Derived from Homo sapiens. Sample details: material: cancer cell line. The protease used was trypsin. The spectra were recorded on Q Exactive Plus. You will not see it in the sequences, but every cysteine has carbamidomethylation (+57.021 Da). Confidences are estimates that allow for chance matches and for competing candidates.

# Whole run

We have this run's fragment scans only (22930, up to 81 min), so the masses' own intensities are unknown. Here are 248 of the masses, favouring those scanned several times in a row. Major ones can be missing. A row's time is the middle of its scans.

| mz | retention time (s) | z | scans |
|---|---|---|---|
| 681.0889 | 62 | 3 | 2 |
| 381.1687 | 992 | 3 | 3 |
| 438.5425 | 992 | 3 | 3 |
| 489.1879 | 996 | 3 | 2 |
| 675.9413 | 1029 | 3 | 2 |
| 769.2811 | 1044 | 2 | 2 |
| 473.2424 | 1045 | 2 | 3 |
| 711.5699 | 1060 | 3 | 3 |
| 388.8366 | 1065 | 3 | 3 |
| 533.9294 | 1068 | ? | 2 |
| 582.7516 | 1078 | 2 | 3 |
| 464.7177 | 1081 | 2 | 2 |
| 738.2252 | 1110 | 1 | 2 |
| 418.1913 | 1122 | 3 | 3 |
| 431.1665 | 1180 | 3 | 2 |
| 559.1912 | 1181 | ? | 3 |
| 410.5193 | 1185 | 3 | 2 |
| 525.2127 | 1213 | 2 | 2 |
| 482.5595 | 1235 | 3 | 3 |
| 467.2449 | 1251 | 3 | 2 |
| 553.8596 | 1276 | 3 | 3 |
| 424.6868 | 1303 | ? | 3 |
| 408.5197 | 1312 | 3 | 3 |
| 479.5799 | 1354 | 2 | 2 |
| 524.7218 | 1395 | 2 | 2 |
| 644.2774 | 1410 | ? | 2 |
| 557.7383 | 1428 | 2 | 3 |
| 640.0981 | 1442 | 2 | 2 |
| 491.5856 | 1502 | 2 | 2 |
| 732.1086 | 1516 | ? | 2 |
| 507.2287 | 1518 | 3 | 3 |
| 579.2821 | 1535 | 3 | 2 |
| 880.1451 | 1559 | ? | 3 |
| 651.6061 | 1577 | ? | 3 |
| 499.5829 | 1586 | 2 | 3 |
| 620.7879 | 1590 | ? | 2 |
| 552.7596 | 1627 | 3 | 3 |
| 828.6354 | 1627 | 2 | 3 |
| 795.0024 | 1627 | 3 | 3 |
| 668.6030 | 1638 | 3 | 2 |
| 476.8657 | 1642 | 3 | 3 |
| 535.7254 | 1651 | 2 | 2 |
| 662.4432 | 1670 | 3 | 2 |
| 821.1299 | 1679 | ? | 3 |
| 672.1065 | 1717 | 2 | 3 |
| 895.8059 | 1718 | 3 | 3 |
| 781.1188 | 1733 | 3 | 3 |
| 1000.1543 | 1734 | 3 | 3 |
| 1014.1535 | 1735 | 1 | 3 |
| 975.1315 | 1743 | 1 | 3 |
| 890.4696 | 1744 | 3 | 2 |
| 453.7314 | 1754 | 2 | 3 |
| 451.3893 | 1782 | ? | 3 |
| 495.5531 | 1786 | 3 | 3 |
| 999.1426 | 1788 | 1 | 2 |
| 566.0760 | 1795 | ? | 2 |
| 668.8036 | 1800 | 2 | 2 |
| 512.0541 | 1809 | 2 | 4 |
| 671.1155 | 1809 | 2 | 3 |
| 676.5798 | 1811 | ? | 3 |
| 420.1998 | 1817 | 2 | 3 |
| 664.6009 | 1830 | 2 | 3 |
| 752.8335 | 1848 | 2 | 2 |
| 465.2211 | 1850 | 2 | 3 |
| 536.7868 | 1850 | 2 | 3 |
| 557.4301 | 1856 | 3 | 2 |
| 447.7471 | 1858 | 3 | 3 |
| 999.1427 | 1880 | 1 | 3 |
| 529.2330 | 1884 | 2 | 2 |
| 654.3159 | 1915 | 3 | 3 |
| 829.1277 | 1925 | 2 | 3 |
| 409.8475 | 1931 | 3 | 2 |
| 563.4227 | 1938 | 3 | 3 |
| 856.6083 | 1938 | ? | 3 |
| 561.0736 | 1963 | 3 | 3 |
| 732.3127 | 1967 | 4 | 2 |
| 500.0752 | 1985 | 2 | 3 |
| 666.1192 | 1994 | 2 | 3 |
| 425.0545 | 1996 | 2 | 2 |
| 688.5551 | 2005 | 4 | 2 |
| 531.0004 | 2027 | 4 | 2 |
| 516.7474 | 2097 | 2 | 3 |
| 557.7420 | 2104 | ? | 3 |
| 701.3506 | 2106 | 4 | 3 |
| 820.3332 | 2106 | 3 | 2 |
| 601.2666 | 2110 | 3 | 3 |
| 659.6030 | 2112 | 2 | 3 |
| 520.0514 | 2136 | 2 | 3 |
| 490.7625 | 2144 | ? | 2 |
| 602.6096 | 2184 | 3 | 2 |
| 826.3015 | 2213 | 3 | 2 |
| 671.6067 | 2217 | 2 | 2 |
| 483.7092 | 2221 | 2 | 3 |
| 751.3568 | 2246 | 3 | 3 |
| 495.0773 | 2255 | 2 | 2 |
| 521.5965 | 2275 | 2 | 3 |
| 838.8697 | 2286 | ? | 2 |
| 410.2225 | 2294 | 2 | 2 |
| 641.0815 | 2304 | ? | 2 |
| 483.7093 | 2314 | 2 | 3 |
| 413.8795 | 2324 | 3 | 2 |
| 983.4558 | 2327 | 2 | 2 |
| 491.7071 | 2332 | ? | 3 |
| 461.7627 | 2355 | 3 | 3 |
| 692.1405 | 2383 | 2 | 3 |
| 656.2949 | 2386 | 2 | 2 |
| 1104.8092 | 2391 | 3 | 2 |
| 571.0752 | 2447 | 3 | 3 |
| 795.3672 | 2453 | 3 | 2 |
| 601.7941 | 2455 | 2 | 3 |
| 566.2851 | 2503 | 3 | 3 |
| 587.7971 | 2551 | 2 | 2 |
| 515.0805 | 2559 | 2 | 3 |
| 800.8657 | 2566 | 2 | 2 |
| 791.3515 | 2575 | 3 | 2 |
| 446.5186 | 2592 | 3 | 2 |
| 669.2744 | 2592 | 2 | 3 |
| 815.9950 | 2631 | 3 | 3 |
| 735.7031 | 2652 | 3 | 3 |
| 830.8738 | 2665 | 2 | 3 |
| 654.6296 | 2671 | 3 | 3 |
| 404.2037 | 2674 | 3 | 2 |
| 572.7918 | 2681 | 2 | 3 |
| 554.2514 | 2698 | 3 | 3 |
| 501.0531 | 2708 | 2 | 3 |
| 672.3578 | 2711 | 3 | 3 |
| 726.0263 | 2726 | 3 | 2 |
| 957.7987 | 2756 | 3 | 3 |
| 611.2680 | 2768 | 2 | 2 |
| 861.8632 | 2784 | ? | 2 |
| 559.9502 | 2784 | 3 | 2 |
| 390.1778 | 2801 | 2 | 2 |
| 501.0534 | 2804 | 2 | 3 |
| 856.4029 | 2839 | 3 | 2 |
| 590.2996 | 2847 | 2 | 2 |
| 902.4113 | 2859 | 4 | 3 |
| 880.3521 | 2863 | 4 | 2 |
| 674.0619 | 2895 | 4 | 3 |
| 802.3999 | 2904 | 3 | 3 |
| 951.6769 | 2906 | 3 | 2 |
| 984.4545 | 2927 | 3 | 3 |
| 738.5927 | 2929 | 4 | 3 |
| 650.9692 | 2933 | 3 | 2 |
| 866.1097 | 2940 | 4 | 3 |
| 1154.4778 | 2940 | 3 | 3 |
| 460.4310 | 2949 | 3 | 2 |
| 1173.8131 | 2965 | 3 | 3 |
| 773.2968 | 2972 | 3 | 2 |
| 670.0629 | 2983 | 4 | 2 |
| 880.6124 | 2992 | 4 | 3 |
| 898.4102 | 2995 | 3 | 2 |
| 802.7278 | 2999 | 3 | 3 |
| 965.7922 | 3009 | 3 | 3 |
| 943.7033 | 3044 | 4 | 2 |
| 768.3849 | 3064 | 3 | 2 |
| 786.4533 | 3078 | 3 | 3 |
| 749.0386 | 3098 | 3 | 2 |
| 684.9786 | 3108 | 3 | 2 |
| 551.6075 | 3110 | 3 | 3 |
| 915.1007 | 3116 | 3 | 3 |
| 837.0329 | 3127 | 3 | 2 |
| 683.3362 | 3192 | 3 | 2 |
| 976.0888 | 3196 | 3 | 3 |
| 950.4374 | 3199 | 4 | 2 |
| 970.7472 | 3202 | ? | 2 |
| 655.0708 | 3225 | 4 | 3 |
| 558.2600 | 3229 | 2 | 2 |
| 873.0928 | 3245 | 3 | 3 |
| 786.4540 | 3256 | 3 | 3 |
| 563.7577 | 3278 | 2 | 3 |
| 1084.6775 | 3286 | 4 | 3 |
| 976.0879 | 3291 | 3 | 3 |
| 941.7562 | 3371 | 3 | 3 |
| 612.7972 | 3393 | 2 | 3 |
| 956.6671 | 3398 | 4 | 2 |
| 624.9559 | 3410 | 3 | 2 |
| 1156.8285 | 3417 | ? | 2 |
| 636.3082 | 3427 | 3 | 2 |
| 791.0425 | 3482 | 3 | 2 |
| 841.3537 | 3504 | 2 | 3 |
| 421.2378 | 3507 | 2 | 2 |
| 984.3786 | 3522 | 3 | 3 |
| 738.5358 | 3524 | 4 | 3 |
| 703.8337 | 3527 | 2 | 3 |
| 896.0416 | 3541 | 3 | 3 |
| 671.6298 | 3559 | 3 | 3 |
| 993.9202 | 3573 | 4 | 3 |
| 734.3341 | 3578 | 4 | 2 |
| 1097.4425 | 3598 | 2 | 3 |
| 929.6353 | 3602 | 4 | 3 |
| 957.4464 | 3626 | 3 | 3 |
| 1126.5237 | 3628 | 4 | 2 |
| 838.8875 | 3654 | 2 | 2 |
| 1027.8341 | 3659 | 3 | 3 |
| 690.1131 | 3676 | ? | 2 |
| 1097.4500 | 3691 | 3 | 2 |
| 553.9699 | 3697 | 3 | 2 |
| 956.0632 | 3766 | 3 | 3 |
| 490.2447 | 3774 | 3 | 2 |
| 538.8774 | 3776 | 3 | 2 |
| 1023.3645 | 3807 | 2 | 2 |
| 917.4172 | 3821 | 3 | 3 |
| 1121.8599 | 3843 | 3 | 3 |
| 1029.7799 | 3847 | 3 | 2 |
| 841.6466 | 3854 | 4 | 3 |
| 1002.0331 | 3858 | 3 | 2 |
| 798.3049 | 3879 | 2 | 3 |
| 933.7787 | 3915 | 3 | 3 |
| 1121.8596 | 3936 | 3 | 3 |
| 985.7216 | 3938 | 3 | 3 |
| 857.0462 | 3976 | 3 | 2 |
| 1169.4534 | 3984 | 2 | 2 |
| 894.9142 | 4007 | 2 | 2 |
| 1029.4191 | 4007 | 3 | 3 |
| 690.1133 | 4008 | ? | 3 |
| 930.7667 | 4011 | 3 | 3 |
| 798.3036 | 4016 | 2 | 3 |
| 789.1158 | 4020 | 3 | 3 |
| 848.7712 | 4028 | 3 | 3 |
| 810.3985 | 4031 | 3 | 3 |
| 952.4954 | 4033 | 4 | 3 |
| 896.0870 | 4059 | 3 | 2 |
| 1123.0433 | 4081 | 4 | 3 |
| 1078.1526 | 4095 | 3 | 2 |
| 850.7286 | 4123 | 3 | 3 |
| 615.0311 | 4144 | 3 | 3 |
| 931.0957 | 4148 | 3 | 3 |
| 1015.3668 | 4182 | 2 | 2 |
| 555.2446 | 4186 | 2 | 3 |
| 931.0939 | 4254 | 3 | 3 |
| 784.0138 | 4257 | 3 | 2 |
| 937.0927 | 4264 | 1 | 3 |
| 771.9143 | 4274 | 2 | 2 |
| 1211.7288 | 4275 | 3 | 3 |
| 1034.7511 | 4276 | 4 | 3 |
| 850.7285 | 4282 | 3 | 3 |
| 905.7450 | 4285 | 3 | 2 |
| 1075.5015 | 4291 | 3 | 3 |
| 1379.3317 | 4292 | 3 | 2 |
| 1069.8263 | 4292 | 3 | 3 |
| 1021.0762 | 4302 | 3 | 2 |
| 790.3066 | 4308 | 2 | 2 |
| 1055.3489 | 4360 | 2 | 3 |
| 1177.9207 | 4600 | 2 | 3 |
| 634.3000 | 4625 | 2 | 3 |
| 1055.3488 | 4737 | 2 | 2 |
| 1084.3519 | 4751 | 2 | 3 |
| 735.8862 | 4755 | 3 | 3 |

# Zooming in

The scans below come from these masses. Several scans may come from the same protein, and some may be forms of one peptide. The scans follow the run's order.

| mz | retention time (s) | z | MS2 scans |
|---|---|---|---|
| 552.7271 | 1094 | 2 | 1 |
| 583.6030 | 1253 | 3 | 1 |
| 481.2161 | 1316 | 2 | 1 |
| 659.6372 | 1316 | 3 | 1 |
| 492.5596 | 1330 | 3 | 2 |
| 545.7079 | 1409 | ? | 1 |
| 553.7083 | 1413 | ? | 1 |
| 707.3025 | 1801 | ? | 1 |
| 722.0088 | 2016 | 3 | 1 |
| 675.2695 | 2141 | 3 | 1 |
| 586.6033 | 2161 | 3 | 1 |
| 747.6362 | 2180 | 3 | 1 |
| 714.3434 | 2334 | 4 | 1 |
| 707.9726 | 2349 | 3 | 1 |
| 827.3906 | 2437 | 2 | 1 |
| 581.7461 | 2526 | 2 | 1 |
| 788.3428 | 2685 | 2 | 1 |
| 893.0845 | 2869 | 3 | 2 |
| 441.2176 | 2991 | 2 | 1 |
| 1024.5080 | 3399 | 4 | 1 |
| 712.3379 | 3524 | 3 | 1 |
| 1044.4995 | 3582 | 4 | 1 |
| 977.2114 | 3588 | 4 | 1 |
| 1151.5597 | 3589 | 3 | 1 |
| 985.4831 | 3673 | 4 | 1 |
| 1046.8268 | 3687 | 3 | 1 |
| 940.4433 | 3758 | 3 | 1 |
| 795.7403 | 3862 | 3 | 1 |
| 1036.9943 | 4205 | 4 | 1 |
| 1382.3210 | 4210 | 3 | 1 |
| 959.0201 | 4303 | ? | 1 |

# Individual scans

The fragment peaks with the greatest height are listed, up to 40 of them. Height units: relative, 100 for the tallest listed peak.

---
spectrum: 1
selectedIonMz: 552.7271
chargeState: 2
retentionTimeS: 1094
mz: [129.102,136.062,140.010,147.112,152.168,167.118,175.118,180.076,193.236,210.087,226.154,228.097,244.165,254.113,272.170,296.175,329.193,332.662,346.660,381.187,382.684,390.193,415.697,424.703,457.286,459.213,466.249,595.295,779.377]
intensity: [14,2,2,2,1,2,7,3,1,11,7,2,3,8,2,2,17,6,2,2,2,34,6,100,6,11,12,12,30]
Interpretation: ASS[Phospho]PSEHGPR [98%]
Source protein: Three-prime repair exonuclease 1 (TREX1, Q9NSU2)
Peak assignments: y1 175.118 | y2 272.170 | y3 329.193 | y4 466.249 | y5 595.295 | y7 779.377 | y7 2+ 390.193 | y6-H2O 2+ 332.662 | y7-H2O 2+ 381.187 | y8-H3PO4 2+ 424.703 | b3-H3PO4 228.097

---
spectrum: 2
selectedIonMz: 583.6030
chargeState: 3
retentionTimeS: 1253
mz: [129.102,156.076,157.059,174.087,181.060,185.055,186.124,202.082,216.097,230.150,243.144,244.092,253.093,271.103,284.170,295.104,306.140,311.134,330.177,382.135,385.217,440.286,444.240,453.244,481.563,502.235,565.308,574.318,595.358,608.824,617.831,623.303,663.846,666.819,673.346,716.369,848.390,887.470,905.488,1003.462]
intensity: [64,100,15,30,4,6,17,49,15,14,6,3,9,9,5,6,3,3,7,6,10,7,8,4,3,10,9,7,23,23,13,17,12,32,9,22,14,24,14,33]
Interpretation: NSSQSGGKPGSS[Phospho]PITKH [80%] / NSSQSGGKPGS[Phospho]SPITKH [15%]
Too few site-determining ions to place the modification firmly.
Source protein: Mediator of RNA polymerase II transcription subunit 1 (MED1, Q15648)
Peak assignments (top candidate): y1 156.076 | y2 284.170 | y3 385.217 | y5 595.358 | y9 1003.462 | y9 2+ 502.235 | y12 2+ 623.303 | y13 2+ 666.819 | b2 202.082 | y9-H3PO4 905.488 | y9-H3PO4 2+ 453.244 | y12-H3PO4 2+ 574.318 | y13-H3PO4 2+ 617.831 | b2-NH3 185.055 | b3-H2O 271.103 | a2 174.087 | internal GK 186.124 | internal SQ 216.097 | internal TK 230.150 | internal GGK 243.144 | internal SGGK 330.177 | internal PITK 440.286

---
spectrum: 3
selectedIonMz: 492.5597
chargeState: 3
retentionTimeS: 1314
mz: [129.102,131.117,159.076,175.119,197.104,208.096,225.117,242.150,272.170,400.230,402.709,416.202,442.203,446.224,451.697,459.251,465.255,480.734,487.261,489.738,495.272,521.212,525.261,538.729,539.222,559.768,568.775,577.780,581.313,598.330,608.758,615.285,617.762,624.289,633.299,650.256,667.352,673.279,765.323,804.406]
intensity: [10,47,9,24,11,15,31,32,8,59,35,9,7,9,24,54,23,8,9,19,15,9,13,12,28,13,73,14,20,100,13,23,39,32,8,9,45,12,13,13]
Interpretation: LQSASSHS[Phospho]PTPQR [98%]
Source protein: Dynamin-2 (DNM2, P50570)
Peak assignments: y1 175.119 | y3 400.230 | y5 598.330 | y6 765.323 | y7 2+ 451.697 | y11 2+ 617.762 | b2 242.150 | y6-H3PO4 667.352 | y7-H3PO4 804.406 | y7-H3PO4 2+ 402.709 | y8-H3PO4 2+ 446.224 | y10-H3PO4 2+ 525.261 | y11-H3PO4 2+ 568.775 | y11-H2O 2+ 608.758 | y12-NH3 2+ 673.279 | b10-H3PO4 2+ 489.738 | internal SA 159.076

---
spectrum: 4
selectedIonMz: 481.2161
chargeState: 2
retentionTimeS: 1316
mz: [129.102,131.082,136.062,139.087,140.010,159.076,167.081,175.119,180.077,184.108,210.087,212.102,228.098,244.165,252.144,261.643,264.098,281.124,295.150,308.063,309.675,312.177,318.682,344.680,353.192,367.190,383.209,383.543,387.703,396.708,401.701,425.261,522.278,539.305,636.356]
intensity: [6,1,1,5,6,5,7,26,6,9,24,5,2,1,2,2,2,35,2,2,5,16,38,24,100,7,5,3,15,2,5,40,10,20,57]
Interpretation: ASS[Phospho]PNLHR [99%]
Source protein: Serine/threonine-protein kinase Nek3 (NEK3, P51956)
Peak assignments: y1 175.119 | y2 312.177 | y3 425.261 | y4 539.305 | y5 636.356 | y5 2+ 318.682 | b2 159.076 | y2-NH3 295.150 | y4-NH3 522.278 | y4-NH3 2+ 261.643 | y6-H3PO4 2+ 353.192 | y7-H3PO4 2+ 396.708 | b3-H3PO4 228.098 | b3-H2O 308.063 | a2 131.082 | internal PN-CO 184.108 | internal PN 212.102

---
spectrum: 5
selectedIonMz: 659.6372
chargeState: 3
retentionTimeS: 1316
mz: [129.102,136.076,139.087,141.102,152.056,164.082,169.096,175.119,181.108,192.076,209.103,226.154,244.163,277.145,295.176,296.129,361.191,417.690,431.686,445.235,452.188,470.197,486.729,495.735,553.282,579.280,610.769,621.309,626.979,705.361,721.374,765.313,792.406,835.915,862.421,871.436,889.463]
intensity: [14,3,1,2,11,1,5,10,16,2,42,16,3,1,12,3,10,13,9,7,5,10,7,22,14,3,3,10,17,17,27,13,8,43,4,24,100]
Interpretation: HASSSPES[Phospho]PKPAPAPGSHR [95%]
Source protein: Serine/arginine repetitive matrix protein 2 (SRRM2, Q9UQ35)
Peak assignments: y1 175.119 | y5 553.282 | y5 2+ 277.145 | y7 721.374 | y7 2+ 361.191 | y8 792.406 | y9 889.463 | y9 2+ 445.235 | b2 209.103 | b5 470.197 | y14-H3PO4 2+ 705.361 | y17-H3PO4 2+ 835.915 | b5-H2O 452.188 | b8-H3PO4 765.313 | b9-H3PO4 2+ 431.686 | b10-H3PO4 2+ 495.735 | a2 181.108 | p-H3PO4 3+ 626.979 | internal PA-CO 141.102 | internal PA 169.096 | internal PK 226.154

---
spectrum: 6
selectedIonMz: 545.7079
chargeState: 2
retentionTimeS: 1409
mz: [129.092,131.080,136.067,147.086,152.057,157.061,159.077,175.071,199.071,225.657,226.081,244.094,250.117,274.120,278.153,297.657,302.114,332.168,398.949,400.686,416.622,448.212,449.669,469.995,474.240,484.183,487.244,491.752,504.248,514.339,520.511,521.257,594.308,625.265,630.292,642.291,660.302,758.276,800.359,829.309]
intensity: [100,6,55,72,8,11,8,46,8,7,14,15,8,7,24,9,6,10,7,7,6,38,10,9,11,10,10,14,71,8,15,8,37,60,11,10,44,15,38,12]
Interpretation: SSSASS[Phospho]PEMK [75%] / SSSAS[Phospho]SPEMK [25%]
Too few site-determining ions to place the modification firmly.
Source protein: Serine/arginine repetitive matrix protein 2 (SRRM2, Q9UQ35)
Peak assignments (top candidate): y2 278.153 | y4 504.248 | y6 758.276 | y7 829.309 | b2 175.071 | y6-H3PO4 660.302 | y8-H2O 2+ 449.669 | b2-H2O 157.061 | b3-H2O 244.094

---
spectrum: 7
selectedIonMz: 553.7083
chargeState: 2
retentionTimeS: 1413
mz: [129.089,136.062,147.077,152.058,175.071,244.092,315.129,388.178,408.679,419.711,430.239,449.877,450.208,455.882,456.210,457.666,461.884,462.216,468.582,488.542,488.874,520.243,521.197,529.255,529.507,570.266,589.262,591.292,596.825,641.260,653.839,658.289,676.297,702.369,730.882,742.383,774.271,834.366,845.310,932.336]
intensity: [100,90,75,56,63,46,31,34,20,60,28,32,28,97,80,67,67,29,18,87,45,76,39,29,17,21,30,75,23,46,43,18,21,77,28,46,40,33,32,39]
Interpretation: SSSASS[Phospho]PEM[Oxidation]K [95%]
Source protein: Serine/arginine repetitive matrix protein 2 (SRRM2, Q9UQ35)
Peak assignments: y4 520.243 | y6 774.271 | y7 845.310 | y8 932.336 | b2 175.071 | y5-H3PO4 589.262 | y6-H3PO4 676.297 | y8-H3PO4 834.366 | y8-H2O 2+ 457.666 | b3-H2O 244.092 | b4-H2O 315.129 | a2 147.077

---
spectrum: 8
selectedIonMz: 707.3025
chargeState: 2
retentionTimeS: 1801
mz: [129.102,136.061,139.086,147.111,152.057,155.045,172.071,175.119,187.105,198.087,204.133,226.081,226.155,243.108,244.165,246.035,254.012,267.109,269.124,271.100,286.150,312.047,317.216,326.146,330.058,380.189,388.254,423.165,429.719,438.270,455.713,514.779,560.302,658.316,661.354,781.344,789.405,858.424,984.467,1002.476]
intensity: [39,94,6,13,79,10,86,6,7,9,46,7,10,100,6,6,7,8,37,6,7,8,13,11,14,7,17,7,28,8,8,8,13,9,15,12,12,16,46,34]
Interpretation: GNAAGSS[Phospho]QTGDALGK [90%] / GNAAGS[Phospho]SQTGDALGK [5%]
Too few site-determining ions to place the modification firmly.
Source protein: Transcription factor 12 (TCF12, Q99081)
Peak assignments (top candidate): y1 147.111 | y2 204.133 | y3 317.216 | y4 388.254 | y6 560.302 | y7 661.354 | y8 789.405 | b2 172.071 | b3 243.108 | y1-H2O 129.102 | y2-NH3 187.105 | y9-H3PO4 858.424 | y9-H3PO4 2+ 429.719 | y11-H3PO4 1002.476 | b2-NH3 155.045 | b3-NH3 226.081 | p-H3PO4 2+ 658.316

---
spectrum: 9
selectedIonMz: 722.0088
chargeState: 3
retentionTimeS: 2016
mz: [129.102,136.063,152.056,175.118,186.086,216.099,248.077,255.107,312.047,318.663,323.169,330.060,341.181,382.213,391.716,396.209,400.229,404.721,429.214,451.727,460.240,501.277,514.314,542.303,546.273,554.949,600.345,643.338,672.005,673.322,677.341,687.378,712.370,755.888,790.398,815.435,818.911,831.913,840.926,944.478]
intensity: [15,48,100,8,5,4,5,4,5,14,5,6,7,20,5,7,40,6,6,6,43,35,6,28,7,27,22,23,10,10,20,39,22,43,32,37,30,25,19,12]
Interpretation: RQGSITS[Phospho]PQANEQSVTPQR [75%] / RQGSIT[Phospho]SPQANEQSVTPQR [25%]
Too few site-determining ions to place the modification firmly.
Source protein: Serine/arginine repetitive matrix protein 2 (SRRM2, Q9UQ35)
Peak assignments (top candidate): y1 175.118 | y3 400.229 | y4 501.277 | y5 600.345 | y6 687.378 | y7 815.435 | y8 944.478 | b5 542.303 | b7-H3PO4 712.370

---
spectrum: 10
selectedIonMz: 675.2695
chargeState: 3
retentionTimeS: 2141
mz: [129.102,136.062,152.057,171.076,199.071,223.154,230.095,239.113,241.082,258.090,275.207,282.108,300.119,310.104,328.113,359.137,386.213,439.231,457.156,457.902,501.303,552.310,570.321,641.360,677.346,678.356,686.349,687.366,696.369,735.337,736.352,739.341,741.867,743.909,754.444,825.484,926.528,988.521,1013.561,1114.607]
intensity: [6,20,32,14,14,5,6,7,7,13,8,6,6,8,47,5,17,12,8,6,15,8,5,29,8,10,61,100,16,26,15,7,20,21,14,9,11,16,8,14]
Interpretation: unassigned

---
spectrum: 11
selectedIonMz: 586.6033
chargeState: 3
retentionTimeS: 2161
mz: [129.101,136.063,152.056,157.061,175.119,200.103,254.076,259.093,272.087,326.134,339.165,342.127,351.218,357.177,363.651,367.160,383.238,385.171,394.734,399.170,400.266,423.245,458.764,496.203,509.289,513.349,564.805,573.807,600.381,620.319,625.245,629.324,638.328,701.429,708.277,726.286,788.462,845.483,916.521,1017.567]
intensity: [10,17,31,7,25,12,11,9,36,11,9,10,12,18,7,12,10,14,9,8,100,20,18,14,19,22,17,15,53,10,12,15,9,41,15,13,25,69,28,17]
Interpretation: SS[Phospho]DLEETAGSTSIPKR [70%] / S[Phospho]SDLEETAGSTSIPKR [30%]
Too few site-determining ions to place the modification firmly.
Source protein: Nucleolar protein 56 (NOP56, O00567)
Peak assignments (top candidate): y1 175.119 | y3 400.266 | y4 513.349 | y5 600.381 | y6 701.429 | y6 2+ 351.218 | y7 788.462 | y7 2+ 394.734 | y8 845.483 | y8 2+ 423.245 | y9 916.521 | y9 2+ 458.764 | y10 1017.567 | y10 2+ 509.289 | y11 2+ 573.807 | y12 2+ 638.328 | y3-NH3 383.238 | y11-H2O 2+ 564.805 | y12-H2O 2+ 629.324 | b2-H3PO4 157.061 | b3-H3PO4 272.087 | b4-H3PO4 385.171 | internal EE 259.093

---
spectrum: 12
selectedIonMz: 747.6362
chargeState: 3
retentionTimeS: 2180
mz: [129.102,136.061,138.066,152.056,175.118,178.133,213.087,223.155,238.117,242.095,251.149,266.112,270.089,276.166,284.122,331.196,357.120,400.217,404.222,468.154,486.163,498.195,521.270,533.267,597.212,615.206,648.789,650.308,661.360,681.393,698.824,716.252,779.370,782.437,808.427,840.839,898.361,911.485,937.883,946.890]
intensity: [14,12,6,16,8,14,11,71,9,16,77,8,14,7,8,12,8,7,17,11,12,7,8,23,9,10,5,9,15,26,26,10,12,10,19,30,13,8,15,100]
Interpretation: HLPDAES[Phospho]DEDEDFKEQTR [99%]
Source protein: Septin-2 (SEPTIN2, Q15019)
Peak assignments: y1 175.118 | y2 276.166 | y3 404.222 | y4 533.267 | y5 661.360 | y6 808.427 | y10 2+ 648.789 | b2 251.149 | y15-H3PO4 2+ 898.361 | y16-H3PO4 2+ 946.890 | a2 223.155 | internal PD 213.087 | internal PDA 284.122

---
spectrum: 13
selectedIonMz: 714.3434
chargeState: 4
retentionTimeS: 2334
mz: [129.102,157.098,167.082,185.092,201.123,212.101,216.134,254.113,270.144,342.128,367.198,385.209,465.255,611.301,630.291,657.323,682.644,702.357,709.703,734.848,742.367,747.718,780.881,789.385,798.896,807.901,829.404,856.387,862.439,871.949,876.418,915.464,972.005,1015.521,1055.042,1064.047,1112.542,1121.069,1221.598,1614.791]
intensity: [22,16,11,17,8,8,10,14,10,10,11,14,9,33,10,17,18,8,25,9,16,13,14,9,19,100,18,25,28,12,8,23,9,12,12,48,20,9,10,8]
Interpretation: PSSLMNPSLSKPNIS[Phospho]PSHSRPPGGSDK [90%]
Source protein: Mediator of RNA polymerase II transcription subunit 1 (MED1, Q15648)
Peak assignments: y7 657.323 | y12 1221.598 | y12 2+ 611.301 | y21 3+ 742.367 | b2 185.092 | b4 385.209 | b6 630.291 | y1-H2O 129.102 | y14-H3PO4 2+ 702.357 | y16-H3PO4 1614.791 | y16-H3PO4 2+ 807.901 | y17-H3PO4 2+ 871.949 | y18-H3PO4 2+ 915.464 | y19-H3PO4 2+ 972.005 | y20-H3PO4 2+ 1015.521 | y21-H3PO4 2+ 1064.047 | y22-H3PO4 2+ 1121.069 | b2-H2O 167.082 | b3-H2O 254.113 | b4-H2O 367.198 | a2 157.098 | internal SL 201.123 | internal NP 212.101 | internal SK 216.134

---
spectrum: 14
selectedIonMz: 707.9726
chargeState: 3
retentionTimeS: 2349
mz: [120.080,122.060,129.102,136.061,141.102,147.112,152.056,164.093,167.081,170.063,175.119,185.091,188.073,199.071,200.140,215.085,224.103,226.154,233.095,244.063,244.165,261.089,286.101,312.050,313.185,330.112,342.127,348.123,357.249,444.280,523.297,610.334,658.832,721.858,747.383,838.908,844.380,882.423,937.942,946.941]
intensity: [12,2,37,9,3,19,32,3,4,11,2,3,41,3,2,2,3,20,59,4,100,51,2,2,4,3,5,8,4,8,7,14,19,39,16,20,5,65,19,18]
Interpretation: MESSFGS[Phospho]PSKQESSESLPK [98%]
Source protein: Activating transcription factor 7-interacting protein 1 (ATF7IP, Q6VMQ6)
Peak assignments: y1 147.112 | y2 244.165 | y3 357.249 | y4 444.280 | y7 747.383 | y12 2+ 658.832 | y15 2+ 844.380 | b2 261.089 | b3 348.123 | y1-H2O 129.102 | y2-H2O 226.154 | y14-H3PO4 2+ 721.858 | y16-H3PO4 2+ 838.908 | y17-H3PO4 2+ 882.423 | y18-H3PO4 2+ 946.941 | b3-H2O 330.112 | a2 233.095 | internal PS-H2O 167.081 | internal PS 185.091 | internal PSK 313.185 | imm F 120.080

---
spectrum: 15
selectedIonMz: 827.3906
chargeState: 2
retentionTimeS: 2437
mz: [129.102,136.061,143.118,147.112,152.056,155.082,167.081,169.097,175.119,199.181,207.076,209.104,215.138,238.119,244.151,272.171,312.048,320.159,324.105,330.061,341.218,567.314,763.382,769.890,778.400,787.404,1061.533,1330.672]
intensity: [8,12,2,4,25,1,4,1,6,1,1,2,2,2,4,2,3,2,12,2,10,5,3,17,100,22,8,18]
Interpretation: RS[Phospho]PTAPSVFSPTGNR [65%]
Source protein: Negative elongation factor A (NELFA, Q9H3P2), if the peptide is right
Peak assignments: y1 175.119 | y10 1061.533 | y13 1330.672 | b2 324.105 | internal AP 169.097

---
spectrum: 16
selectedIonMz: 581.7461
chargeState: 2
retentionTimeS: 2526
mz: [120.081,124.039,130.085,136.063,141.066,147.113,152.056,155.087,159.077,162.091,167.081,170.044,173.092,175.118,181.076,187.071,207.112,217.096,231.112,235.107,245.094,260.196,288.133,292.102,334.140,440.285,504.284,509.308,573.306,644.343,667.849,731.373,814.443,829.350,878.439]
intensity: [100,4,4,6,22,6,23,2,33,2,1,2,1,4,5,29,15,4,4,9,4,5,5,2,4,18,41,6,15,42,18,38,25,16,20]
Interpretation: GEFSAS[Phospho]PM[Oxidation]LK [99%]
Source protein: Serine/arginine repetitive matrix protein 2 (SRRM2, Q9UQ35)
Peak assignments: y1 147.113 | y2 260.196 | y4 504.284 | y7 829.350 | b2 187.071 | b3 334.140 | y1-NH3 130.085 | y4-CH4SO 440.285 | y5-H3PO4 573.306 | y6-H3PO4 644.343 | y7-H3PO4 731.373 | y8-H3PO4 878.439 | a2 159.077 | internal FS-CO 207.112 | internal FS-H2O 217.096 | internal FS 235.107 | internal PM[Oxidation] 245.094 | imm F 120.081

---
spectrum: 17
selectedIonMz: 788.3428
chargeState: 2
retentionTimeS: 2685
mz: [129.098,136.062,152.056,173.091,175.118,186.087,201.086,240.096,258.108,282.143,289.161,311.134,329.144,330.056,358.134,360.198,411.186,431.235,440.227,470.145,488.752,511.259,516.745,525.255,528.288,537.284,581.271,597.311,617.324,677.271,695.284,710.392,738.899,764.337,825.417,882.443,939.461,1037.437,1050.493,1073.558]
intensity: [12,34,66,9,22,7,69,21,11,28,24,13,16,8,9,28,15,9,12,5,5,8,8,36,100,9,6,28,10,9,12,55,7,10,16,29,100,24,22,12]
Interpretation: [Gln->pyro-Glu]-QVAEQGGDLS[Phospho]PAANR [99%]
Source protein: Serine/threonine-protein kinase 10 (STK10, O94804)
Peak assignments: y1 175.118 | y2 289.161 | y3 360.198 | y4 431.235 | y5 528.288 | y6 695.284 | y10 1037.437 | b3 282.143 | b4 411.186 | y5-NH3 511.259 | y6-H3PO4 597.311 | y6-H2O 677.271 | y7-H3PO4 710.392 | y8-H3PO4 825.417 | y9-H3PO4 882.443 | y10-H3PO4 939.461 | internal AE-CO 173.091 | internal QG 186.087 | internal AE 201.086 | internal EQ-H2O 240.096 | internal EQ 258.108 | internal AEQ-H2O 311.134 | internal AEQ 329.144 | internal QGGD 358.134

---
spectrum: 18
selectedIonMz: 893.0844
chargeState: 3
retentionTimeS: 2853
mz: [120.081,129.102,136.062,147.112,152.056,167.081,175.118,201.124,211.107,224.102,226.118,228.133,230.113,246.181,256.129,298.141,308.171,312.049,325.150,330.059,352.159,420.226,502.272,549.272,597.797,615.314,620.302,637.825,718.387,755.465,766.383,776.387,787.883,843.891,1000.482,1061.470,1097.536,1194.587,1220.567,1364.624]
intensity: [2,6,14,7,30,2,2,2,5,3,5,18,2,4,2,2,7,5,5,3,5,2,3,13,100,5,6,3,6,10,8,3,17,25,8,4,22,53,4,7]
Interpretation: LGHPEALSAGTGS[Phospho]PQPPSFTYAQQR [75%] / LGHPEALS[Phospho]AGTGSPQPPSFTYAQQR [10%] / LGHPEALSAGT[Phospho]GSPQPPSFTYAQQR [5%]
Too few site-determining ions to place the modification firmly.
Source protein: Zyxin (ZYX, Q15942)
Peak assignments (top candidate): y1 175.118 | y4 502.272 | y6 766.383 | y8 1000.482 | y9 1097.536 | y9 2+ 549.272 | y10 1194.587 | y10 2+ 597.797 | b3 308.171 | b7 718.387 | internal LS 201.124 | internal PQ 226.118 | internal AGT 230.113 | internal PEA 298.141 | internal PQPP 420.226 | imm F 120.081

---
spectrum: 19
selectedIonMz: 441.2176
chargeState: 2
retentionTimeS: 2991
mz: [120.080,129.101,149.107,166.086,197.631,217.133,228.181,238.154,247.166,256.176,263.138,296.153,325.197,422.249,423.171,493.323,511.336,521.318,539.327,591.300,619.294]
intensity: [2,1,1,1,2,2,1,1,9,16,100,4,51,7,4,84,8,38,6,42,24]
Interpretation: RVS[Phospho]PVPF [99%]
Source protein: Mitogen-activated protein kinase kinase kinase 1 (MAP3K1, Q13233)
Peak assignments: y1 166.086 | y2 263.138 | b2 256.176 | b3 423.171 | b5 619.294 | b3-H3PO4 325.197 | b4-H3PO4 422.249 | b5-H3PO4 521.318 | a2 228.181 | a5 591.300 | imm F 120.080

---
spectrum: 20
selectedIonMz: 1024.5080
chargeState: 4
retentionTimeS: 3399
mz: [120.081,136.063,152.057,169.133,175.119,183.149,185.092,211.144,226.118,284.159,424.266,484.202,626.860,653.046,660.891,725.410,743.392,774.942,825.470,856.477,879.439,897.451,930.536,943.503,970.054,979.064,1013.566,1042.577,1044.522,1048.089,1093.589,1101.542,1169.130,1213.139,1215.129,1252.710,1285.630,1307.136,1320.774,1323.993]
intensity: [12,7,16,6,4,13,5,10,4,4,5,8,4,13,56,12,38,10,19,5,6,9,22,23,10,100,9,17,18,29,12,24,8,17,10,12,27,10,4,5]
Interpretation: RGPLSQNGSFGPSPVSGGECS[Phospho]PPLTVEPPVRPLSATLNR [90%]
Source protein: Transport and Golgi organization protein 1 homolog (MIA3, Q5JRA6)
Peak assignments: y1 175.119 | y12 1320.774 | y12 2+ 660.891 | y13 2+ 725.410 | y14 2+ 774.942 | y15 2+ 825.470 | y17 2+ 930.536 | y18 2+ 979.064 | y18 3+ 653.046 | b4 424.266 | b9 897.451 | b10 1044.522 | b11 1101.542 | b13 1285.630 | y18-H2O 2+ 970.054 | y19-H3PO4 2+ 1013.566 | y20-H3PO4 2+ 1093.589 | y23-H3PO4 2+ 1215.129 | b9-H2O 879.439 | internal PL-CO 183.149 | internal PS 185.092 | internal PL 211.144 | internal SPV 284.159 | imm F 120.081

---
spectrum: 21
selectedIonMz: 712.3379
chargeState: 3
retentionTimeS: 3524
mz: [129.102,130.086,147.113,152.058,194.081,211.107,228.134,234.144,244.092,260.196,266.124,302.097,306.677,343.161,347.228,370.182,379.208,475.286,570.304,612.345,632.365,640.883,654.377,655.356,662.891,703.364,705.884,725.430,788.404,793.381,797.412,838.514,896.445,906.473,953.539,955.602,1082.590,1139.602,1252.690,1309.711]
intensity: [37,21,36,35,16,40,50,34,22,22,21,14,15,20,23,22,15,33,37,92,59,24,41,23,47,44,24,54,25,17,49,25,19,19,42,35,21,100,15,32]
Interpretation: VQDTS[Phospho]NTGLGEDIIHQLSK [95%] / VQDT[Phospho]SNTGLGEDIIHQLSK [5%]
Too few site-determining ions to place the modification firmly.
Source protein: WD repeat-containing protein 75 (WDR75, Q8IWA0)
Peak assignments (top candidate): y1 147.113 | y2 234.144 | y3 347.228 | y4 475.286 | y5 612.345 | y5 2+ 306.677 | y6 725.430 | y7 838.514 | y8 953.539 | y9 1082.590 | y10 1139.602 | y10 2+ 570.304 | y11 1252.690 | y12 1309.711 | y12 2+ 655.356 | y13 2+ 705.884 | b2 228.134 | b3 343.161 | y1-H2O 129.102 | y1-NH3 130.086 | y15-H3PO4 2+ 797.412 | b2-NH3 211.107 | internal QD 244.092 | internal HQ 266.124 | internal GED 302.097 | internal IHQ 379.208

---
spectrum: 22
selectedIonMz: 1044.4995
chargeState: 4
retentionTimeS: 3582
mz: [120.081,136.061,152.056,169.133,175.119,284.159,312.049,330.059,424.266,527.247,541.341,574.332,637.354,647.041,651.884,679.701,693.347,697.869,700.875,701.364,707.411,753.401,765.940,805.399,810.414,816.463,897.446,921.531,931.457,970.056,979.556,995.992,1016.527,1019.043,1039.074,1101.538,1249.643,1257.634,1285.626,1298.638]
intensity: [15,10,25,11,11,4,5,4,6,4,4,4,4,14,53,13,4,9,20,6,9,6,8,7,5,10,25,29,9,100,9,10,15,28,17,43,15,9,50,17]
Interpretation: RGPLSQNGSFGPSPVSGGECS[Phospho]PPLTVEPPVRPLS[Phospho]ATLNR [45%] / RGPLSQNGSFGPSPVSGGECS[Phospho]PPLTVEPPVRPLSAT[Phospho]LNR [30%] / RGPLSQNGSFGPSPVS[Phospho]GGECSPPLTVEPPVRPLS[Phospho]ATLNR [10%] / RGPLSQNGSFGPSPVS[Phospho]GGECSPPLTVEPPVRPLSAT[Phospho]LNR [5%]
Too few site-determining ions to place the modification firmly.
Source protein: Transport and Golgi organization protein 1 homolog (MIA3, Q5JRA6)
Peak assignments (top candidate): y1 175.119 | y5 574.332 | y12 2+ 700.875 | y18 2+ 1019.043 | y18 3+ 679.701 | b4 424.266 | b7 753.401 | b8 810.414 | b9 897.446 | b11 1101.538 | b13 1285.626 | y12-H3PO4 2+ 651.884 | y14-H3PO4 2+ 765.940 | y15-H3PO4 2+ 816.463 | y17-H3PO4 2+ 921.531 | y18-H3PO4 2+ 970.056 | y24-H3PO4 2+ 1298.638 | a13 1257.634 | internal SPV 284.159 | internal PVSGGE 527.247 | internal PPLTVE 637.354 | imm F 120.081

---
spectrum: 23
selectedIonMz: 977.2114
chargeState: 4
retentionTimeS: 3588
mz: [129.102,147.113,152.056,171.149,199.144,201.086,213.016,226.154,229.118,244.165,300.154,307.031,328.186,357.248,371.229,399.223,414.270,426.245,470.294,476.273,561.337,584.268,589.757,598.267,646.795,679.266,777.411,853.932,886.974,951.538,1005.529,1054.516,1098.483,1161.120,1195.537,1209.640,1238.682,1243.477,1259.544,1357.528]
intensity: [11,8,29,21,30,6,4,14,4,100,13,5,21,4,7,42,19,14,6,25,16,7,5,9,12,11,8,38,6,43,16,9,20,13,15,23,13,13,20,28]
Interpretation: SDNSDIRPSGS[Phospho]PPPPTLPAS[Phospho]PSNHVSSLPPFIAPPGR [40%] / S[Phospho]DNSDIRPSGSPPPPTLPAS[Phospho]PSNHVSSLPPFIAPPGR [30%] / SDNS[Phospho]DIRPSGSPPPPTLPAS[Phospho]PSNHVSSLPPFIAPPGR [10%] / SDNSDIRPS[Phospho]GSPPPPTLPAS[Phospho]PSNHVSSLPPFIAPPGR [5%]
Too few site-determining ions to place the modification firmly.
Source protein: Histone-lysine N-methyltransferase 2C (KMT2C, Q8NEZ4)
Peak assignments (top candidate): y4 426.245 | y9 951.538 | y9 2+ 476.273 | y12 1238.682 | y17 2+ 886.974 | y20 2+ 1054.516 | y20-H3PO4 2+ 1005.529 | y23-H3PO4 2+ 1161.120 | y24-H3PO4 2+ 1209.640 | b11-H3PO4 1098.483 | b12-H3PO4 1195.537 | b12-H3PO4 2+ 598.267 | b13-H3PO4 2+ 646.795

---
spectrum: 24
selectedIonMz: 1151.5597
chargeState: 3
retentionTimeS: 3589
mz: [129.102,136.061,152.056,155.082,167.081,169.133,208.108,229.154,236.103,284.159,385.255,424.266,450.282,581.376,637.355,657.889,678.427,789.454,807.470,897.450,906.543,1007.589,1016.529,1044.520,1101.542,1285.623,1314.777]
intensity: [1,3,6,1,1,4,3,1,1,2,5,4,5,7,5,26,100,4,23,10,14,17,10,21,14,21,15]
Compared with scan 20, the neutral mass is about 642.35 Da lighter. Recurring here: that scan's b4, b9, b10, b11 and b13. Moved by the same mass, divided by the ion's charge: scan 20's y12 to 678.427 (y6 here), y18 2+ to 657.889 (y12 2+ here).
Interpretation: RGPLSQNGSFGPSPVSGGECS[Phospho]PPLTVEPPVRPL [65%] / RGPLSQNGSFGPSPVS[Phospho]GGECSPPLTVEPPVRPL [20%] / RGPLSQNGSFGPS[Phospho]PVSGGECSPPLTVEPPVRPL [5%]
Too few site-determining ions to place the modification firmly.
Source protein: Transport and Golgi organization protein 1 homolog (MIA3, Q5JRA6)
Peak assignments (top candidate): y2 229.154 | y3 385.255 | y5 581.376 | y6 678.427 | y7 807.470 | y8 906.543 | y9 1007.589 | y12 1314.777 | y12 2+ 657.889 | b4 424.266 | b9 897.450 | b10 1044.520 | b11 1101.542 | b13 1285.623 | y7-H2O 789.454 | a10 1016.529 | internal GP 155.082 | internal SPV 284.159 | internal PPVR 450.282 | internal PPLTVE 637.355

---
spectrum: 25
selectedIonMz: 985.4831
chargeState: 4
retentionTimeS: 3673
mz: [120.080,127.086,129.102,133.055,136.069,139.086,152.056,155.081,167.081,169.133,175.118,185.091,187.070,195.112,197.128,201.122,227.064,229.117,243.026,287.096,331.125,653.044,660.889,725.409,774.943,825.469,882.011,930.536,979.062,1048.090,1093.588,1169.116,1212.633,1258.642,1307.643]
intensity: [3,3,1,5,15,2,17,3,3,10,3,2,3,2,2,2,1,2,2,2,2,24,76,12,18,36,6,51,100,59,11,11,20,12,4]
Compared with scan 20, this peptide measures about 156.10 Da lighter. Recurring here: that scan's y1, y12 2+, y13 2+, y14 2+, y15 2+, y17 2+, y18 2+ and y18 3+.
Interpretation: GPLSQNGSFGPSPVSGGECS[Phospho]PPLTVEPPVRPLSATLNR [85%]
Source protein: Transport and Golgi organization protein 1 homolog (MIA3, Q5JRA6)
Peak assignments: y1 175.118 | y12 2+ 660.889 | y13 2+ 725.409 | y14 2+ 774.943 | y15 2+ 825.469 | y16 2+ 882.011 | y17 2+ 930.536 | y18 2+ 979.062 | y18 3+ 653.044 | y24 2+ 1307.643 | b2 155.081 | y20-H3PO4 2+ 1093.588 | y24-H3PO4 2+ 1258.642 | a2 127.086 | internal PS-H2O 167.081 | internal PV-CO 169.133 | internal PS 185.091 | internal GE 187.070 | internal PP 195.112 | internal PV 197.128 | internal LS 201.122 | internal VE 229.117 | internal SGGE 331.125 | imm F 120.080

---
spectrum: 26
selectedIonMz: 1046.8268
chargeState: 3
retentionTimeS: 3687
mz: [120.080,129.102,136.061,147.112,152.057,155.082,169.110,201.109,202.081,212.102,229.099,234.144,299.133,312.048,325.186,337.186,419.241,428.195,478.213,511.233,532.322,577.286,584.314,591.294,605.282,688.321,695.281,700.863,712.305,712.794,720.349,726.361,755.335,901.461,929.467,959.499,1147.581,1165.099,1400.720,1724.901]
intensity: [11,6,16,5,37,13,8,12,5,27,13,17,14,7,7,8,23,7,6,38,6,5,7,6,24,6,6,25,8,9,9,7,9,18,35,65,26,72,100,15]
Interpretation: NSPMAQT[Phospho]PPCHLPNIPGVTSPGTLIEDSK [85%]
Source protein: Eukaryotic translation initiation factor 4E-binding protein 2 (EIF4EBP2, Q13542)
Peak assignments: y1 147.112 | y2 234.144 | y4 478.213 | y5 591.294 | y9 959.499 | y11 1147.581 | y14 1400.720 | y14 2+ 700.863 | y17 1724.901 | y22 2+ 1165.099 | b2 202.081 | b3 299.133 | y1-H2O 129.102 | b7-H3PO4 712.305 | internal PG 155.082 | internal PN 212.102 | internal PM 229.099 | internal LPN 325.186 | internal PMAQ 428.195 | internal PPCHL 605.282

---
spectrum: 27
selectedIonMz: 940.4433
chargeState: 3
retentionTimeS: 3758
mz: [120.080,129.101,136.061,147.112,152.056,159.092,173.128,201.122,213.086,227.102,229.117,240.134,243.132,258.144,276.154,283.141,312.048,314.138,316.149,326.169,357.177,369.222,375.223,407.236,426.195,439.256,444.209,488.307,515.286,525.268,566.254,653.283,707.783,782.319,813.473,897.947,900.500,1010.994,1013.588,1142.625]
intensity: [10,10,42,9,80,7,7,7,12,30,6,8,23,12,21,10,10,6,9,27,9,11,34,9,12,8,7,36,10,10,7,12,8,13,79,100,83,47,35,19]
Interpretation: LENSVSAPEPDIS[Phospho]EEELSPEVIVEK [99%]
Source protein: Zinc finger protein 184 (ZNF184, Q99676)
Peak assignments: y1 147.112 | y2 276.154 | y3 375.223 | y4 488.307 | y7 813.473 | y7 2+ 407.236 | y8 900.500 | y9 1013.588 | y10 1142.625 | b2 243.132 | b3 357.177 | b4 444.209 | y1-H2O 129.101 | y2-H2O 258.144 | y16-H3PO4 2+ 897.947 | y18-H3PO4 2+ 1010.994 | b4-H2O 426.195 | b5-H2O 525.268 | internal LS-CO 173.128 | internal LS 201.122 | internal PD 213.086 | internal PE 227.102 | internal DI 229.117 | internal PDI 326.169 | internal PEVI 439.256

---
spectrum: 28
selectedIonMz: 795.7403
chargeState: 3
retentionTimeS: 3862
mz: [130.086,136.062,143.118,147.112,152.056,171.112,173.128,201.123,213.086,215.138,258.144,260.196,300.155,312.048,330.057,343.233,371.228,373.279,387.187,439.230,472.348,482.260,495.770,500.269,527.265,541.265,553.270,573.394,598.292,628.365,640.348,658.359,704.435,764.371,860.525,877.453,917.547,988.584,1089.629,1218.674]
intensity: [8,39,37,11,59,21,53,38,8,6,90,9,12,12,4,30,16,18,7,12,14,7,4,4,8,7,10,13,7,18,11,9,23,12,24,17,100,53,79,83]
Interpretation: VTGLMIFILMGSS[Phospho]VFM[Oxidation]TSILK at M+1 [30%] / VTGLMIFILM[Oxidation]GSS[Phospho]VFMTSILK at M+1 [15%]
Too few site-determining ions to place the modification firmly.
Source protein: Sodium-driven chloride bicarbonate exchanger (SLC4A10, Q6U841), if the peptide is right
Peak assignments (top candidate): y1 147.112 | y2 260.196 | y3 373.279 | b2 201.123 | b3 258.144 | b4 371.228 | b9 988.584 | y1-NH3 130.086 | a2 173.128 | a4 343.233

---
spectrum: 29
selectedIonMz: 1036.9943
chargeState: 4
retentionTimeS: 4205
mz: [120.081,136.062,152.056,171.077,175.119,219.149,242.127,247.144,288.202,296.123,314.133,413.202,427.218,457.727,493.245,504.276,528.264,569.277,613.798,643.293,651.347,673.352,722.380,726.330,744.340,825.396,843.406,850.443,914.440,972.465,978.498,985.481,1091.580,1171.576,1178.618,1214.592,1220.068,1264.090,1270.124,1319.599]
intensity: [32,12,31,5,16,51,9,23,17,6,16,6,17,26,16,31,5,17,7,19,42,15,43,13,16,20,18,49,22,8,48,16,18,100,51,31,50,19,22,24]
Interpretation: VFPSEITDTVAASTAQSPGMNLSHSAS[Phospho]SLSLQQAFSELR [25%] / VFPSEITDTVAASTAQSPGMNLSHS[Phospho]ASSLSLQQAFSELR [25%] / VFPSEITDTVAASTAQSPGMNLS[Phospho]HSASSLSLQQAFSELR [20%] / VFPSEITDTVAASTAQSPGMNLSHSASS[Phospho]LSLQQAFSELR [15%]
Too few site-determining ions to place the modification firmly.
Source protein: Serine/threonine-protein kinase WNK1 (WNK1, Q9H4A3)
Peak assignments (top candidate): y1 175.119 | y2 288.202 | y4 504.276 | y5 651.347 | y6 722.380 | y7 850.443 | y8 978.498 | y9 1091.580 | y10 1178.618 | y17 3+ 643.293 | y23 2+ 1264.090 | b2 247.144 | b6 673.352 | y15-H2O 2+ 843.406 | y22-H3PO4 2+ 1171.576 | y24-NH3 2+ 1319.599 | b9-H2O 972.465 | a2 219.149 | internal PSE-H2O 296.123 | internal PSE 314.133 | internal PSEI 427.218 | internal PSEIT 528.264 | imm F 120.081

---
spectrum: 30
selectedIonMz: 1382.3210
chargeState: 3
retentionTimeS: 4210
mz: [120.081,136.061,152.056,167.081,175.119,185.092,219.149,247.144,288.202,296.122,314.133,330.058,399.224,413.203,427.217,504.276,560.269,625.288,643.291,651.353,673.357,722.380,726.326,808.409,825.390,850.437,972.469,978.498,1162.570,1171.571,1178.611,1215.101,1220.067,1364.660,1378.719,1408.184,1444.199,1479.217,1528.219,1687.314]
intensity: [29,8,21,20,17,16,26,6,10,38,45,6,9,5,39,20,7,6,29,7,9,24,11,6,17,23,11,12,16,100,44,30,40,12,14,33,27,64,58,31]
Interpretation: VFPSEITDTVAASTAQSPGMNLSHSAS[Phospho]SLSLQQAFSELR [35%] / VFPSEITDTVAASTAQSPGMNLSHS[Phospho]ASSLSLQQAFSELR [30%] / VFPSEITDTVAASTAQSPGMNLS[Phospho]HSASSLSLQQAFSELR [15%]
Too few site-determining ions to place the modification firmly.
Source protein: Serine/threonine-protein kinase WNK1 (WNK1, Q9H4A3)
Peak assignments (top candidate): y1 175.119 | y2 288.202 | y4 504.276 | y6 722.380 | y7 850.437 | y8 978.498 | y10 1178.611 | y12 1378.719 | b2 247.144 | b5 560.269 | b6 673.357 | y22-H3PO4 2+ 1171.571 | y23-H3PO4 2+ 1215.101 | y28-H3PO4 2+ 1444.199 | b9-H2O 972.469 | a2 219.149 | internal PS-H2O 167.081 | internal PS 185.092 | internal PSE-H2O 296.122 | internal PSE 314.133 | internal PSEI 427.217 | internal PSEITD 643.291 | imm F 120.081

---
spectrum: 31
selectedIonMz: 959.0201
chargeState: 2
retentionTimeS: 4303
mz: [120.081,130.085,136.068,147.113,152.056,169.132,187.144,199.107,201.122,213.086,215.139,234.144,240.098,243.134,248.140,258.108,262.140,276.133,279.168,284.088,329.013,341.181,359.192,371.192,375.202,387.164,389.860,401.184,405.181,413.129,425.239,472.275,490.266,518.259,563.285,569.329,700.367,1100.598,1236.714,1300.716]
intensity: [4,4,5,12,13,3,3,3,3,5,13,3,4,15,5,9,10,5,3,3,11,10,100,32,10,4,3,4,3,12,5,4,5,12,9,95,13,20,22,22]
Interpretation: LEQFVSILM[Oxidation]ASIPLPDK [99%]
Source protein: Purine nucleoside phosphorylase (PNP, P00491)
Peak assignments: y1 147.113 | y2 262.140 | y3 359.192 | y4 472.275 | y5 569.329 | y10 1100.598 | y12 1300.716 | b2 243.134 | b3 371.192 | b4 518.259 | y1-NH3 130.085 | y3-H2O 341.181 | y12-CH4SO 1236.714 | a2 215.139 | a4 490.266 | internal SI 201.122 | internal PD 213.086 | internal EQ-H2O 240.098 | internal QF-CO 248.140 | internal EQ 258.108 | internal QF 276.133 | internal QFV 375.202 | imm F 120.081

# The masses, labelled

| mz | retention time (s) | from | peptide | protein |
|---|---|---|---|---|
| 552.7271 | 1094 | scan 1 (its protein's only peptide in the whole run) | ASS[Phospho]PSEHGPR | TREX1 (rests on one peptide) |
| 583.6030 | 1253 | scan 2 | NSSQSGGKPGSS[Phospho]PITKH (site uncertain) | MED1 |
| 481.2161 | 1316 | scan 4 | ASS[Phospho]PNLHR | NEK3 |
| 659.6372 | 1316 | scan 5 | HASSSPES[Phospho]PKPAPAPGSHR | SRRM2 |
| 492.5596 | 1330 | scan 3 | LQSASSHS[Phospho]PTPQR | DNM2 |
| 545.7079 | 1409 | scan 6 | SSSASS[Phospho]PEMK (site uncertain) | SRRM2 |
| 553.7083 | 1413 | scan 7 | SSSASS[Phospho]PEM[Oxidation]K | SRRM2 |
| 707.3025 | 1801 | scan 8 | GNAAGSS[Phospho]QTGDALGK (site uncertain) | TCF12 |
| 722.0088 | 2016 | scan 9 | RQGSITS[Phospho]PQANEQSVTPQR (site uncertain) | SRRM2 |
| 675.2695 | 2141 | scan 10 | no label | - |
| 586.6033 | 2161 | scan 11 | SS[Phospho]DLEETAGSTSIPKR (site uncertain) | NOP56 |
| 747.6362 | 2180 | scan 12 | HLPDAES[Phospho]DEDEDFKEQTR | SEPTIN2 |
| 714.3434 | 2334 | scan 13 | PSSLMNPSLSKPNIS[Phospho]PSHSRPPGGSDK | MED1 |
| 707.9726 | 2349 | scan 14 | MESSFGS[Phospho]PSKQESSESLPK | ATF7IP |
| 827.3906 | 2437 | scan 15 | RS[Phospho]PTAPSVFSPTGNR (uncertain) | NELFA, if the peptide is right |
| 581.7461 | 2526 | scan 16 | GEFSAS[Phospho]PM[Oxidation]LK | SRRM2 |
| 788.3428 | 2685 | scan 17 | [Gln->pyro-Glu]-QVAEQGGDLS[Phospho]PAANR | STK10 |
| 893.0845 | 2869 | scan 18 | LGHPEALSAGTGS[Phospho]PQPPSFTYAQQR (site uncertain) | ZYX |
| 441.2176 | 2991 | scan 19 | RVS[Phospho]PVPF | MAP3K1 |
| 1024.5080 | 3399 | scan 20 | RGPLSQNGSFGPSPVSGGECS[Phospho]PPLTVEPPVRPLSATLNR | MIA3 |
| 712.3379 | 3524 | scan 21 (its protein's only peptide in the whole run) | VQDTS[Phospho]NTGLGEDIIHQLSK (site uncertain) | WDR75 (rests on one peptide) |
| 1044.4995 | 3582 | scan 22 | RGPLSQNGSFGPSPVSGGECS[Phospho]PPLTVEPPVRPLS[Phospho]ATLNR (site uncertain) | MIA3 |
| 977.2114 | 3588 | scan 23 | SDNSDIRPSGS[Phospho]PPPPTLPAS[Phospho]PSNHVSSLPPFIAPPGR (site uncertain) | KMT2C |
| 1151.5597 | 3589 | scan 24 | RGPLSQNGSFGPSPVSGGECS[Phospho]PPLTVEPPVRPL (site uncertain) | MIA3 |
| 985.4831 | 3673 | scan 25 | GPLSQNGSFGPSPVSGGECS[Phospho]PPLTVEPPVRPLSATLNR | MIA3 |
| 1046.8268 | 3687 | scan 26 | NSPMAQT[Phospho]PPCHLPNIPGVTSPGTLIEDSK | EIF4EBP2 |
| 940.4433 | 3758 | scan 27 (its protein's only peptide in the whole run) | LENSVSAPEPDIS[Phospho]EEELSPEVIVEK | ZNF184 (rests on one peptide) |
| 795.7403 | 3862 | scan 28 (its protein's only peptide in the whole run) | VTGLMIFILMGSS[Phospho]VFM[Oxidation]TSILK at M+1 (only a guess) | SLC4A10, if the peptide is right (rests on one peptide) |
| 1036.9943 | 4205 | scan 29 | VFPSEITDTVAASTAQSPGMNLSHSAS[Phospho]SLSLQQAFSELR (site uncertain) | WNK1 |
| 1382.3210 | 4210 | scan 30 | VFPSEITDTVAASTAQSPGMNLSHSAS[Phospho]SLSLQQAFSELR (site uncertain) | WNK1 |
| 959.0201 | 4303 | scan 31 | LEQFVSILM[Oxidation]ASIPLPDK | PNP |

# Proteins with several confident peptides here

- Scans 2 and 13: 2 peptides of Mediator of RNA polymerase II transcription subunit 1 (MED1, Q15648). These scans cover residues 1145-1161 and 1178-1204 of its 1581 residues.
- Scans 5, 6, 7, 9 and 16: 4 peptides of Serine/arginine repetitive matrix protein 2 (SRRM2, Q9UQ35). These scans cover residues 433-451, 851-869, 1119-1128 and 1419-1428 of its 2752 residues.
- Scans 20, 22, 24 and 25: 3 peptides of Transport and Golgi organization protein 1 homolog (MIA3, Q5JRA6). These scans cover residues 1658-1696 of its 1907 residues.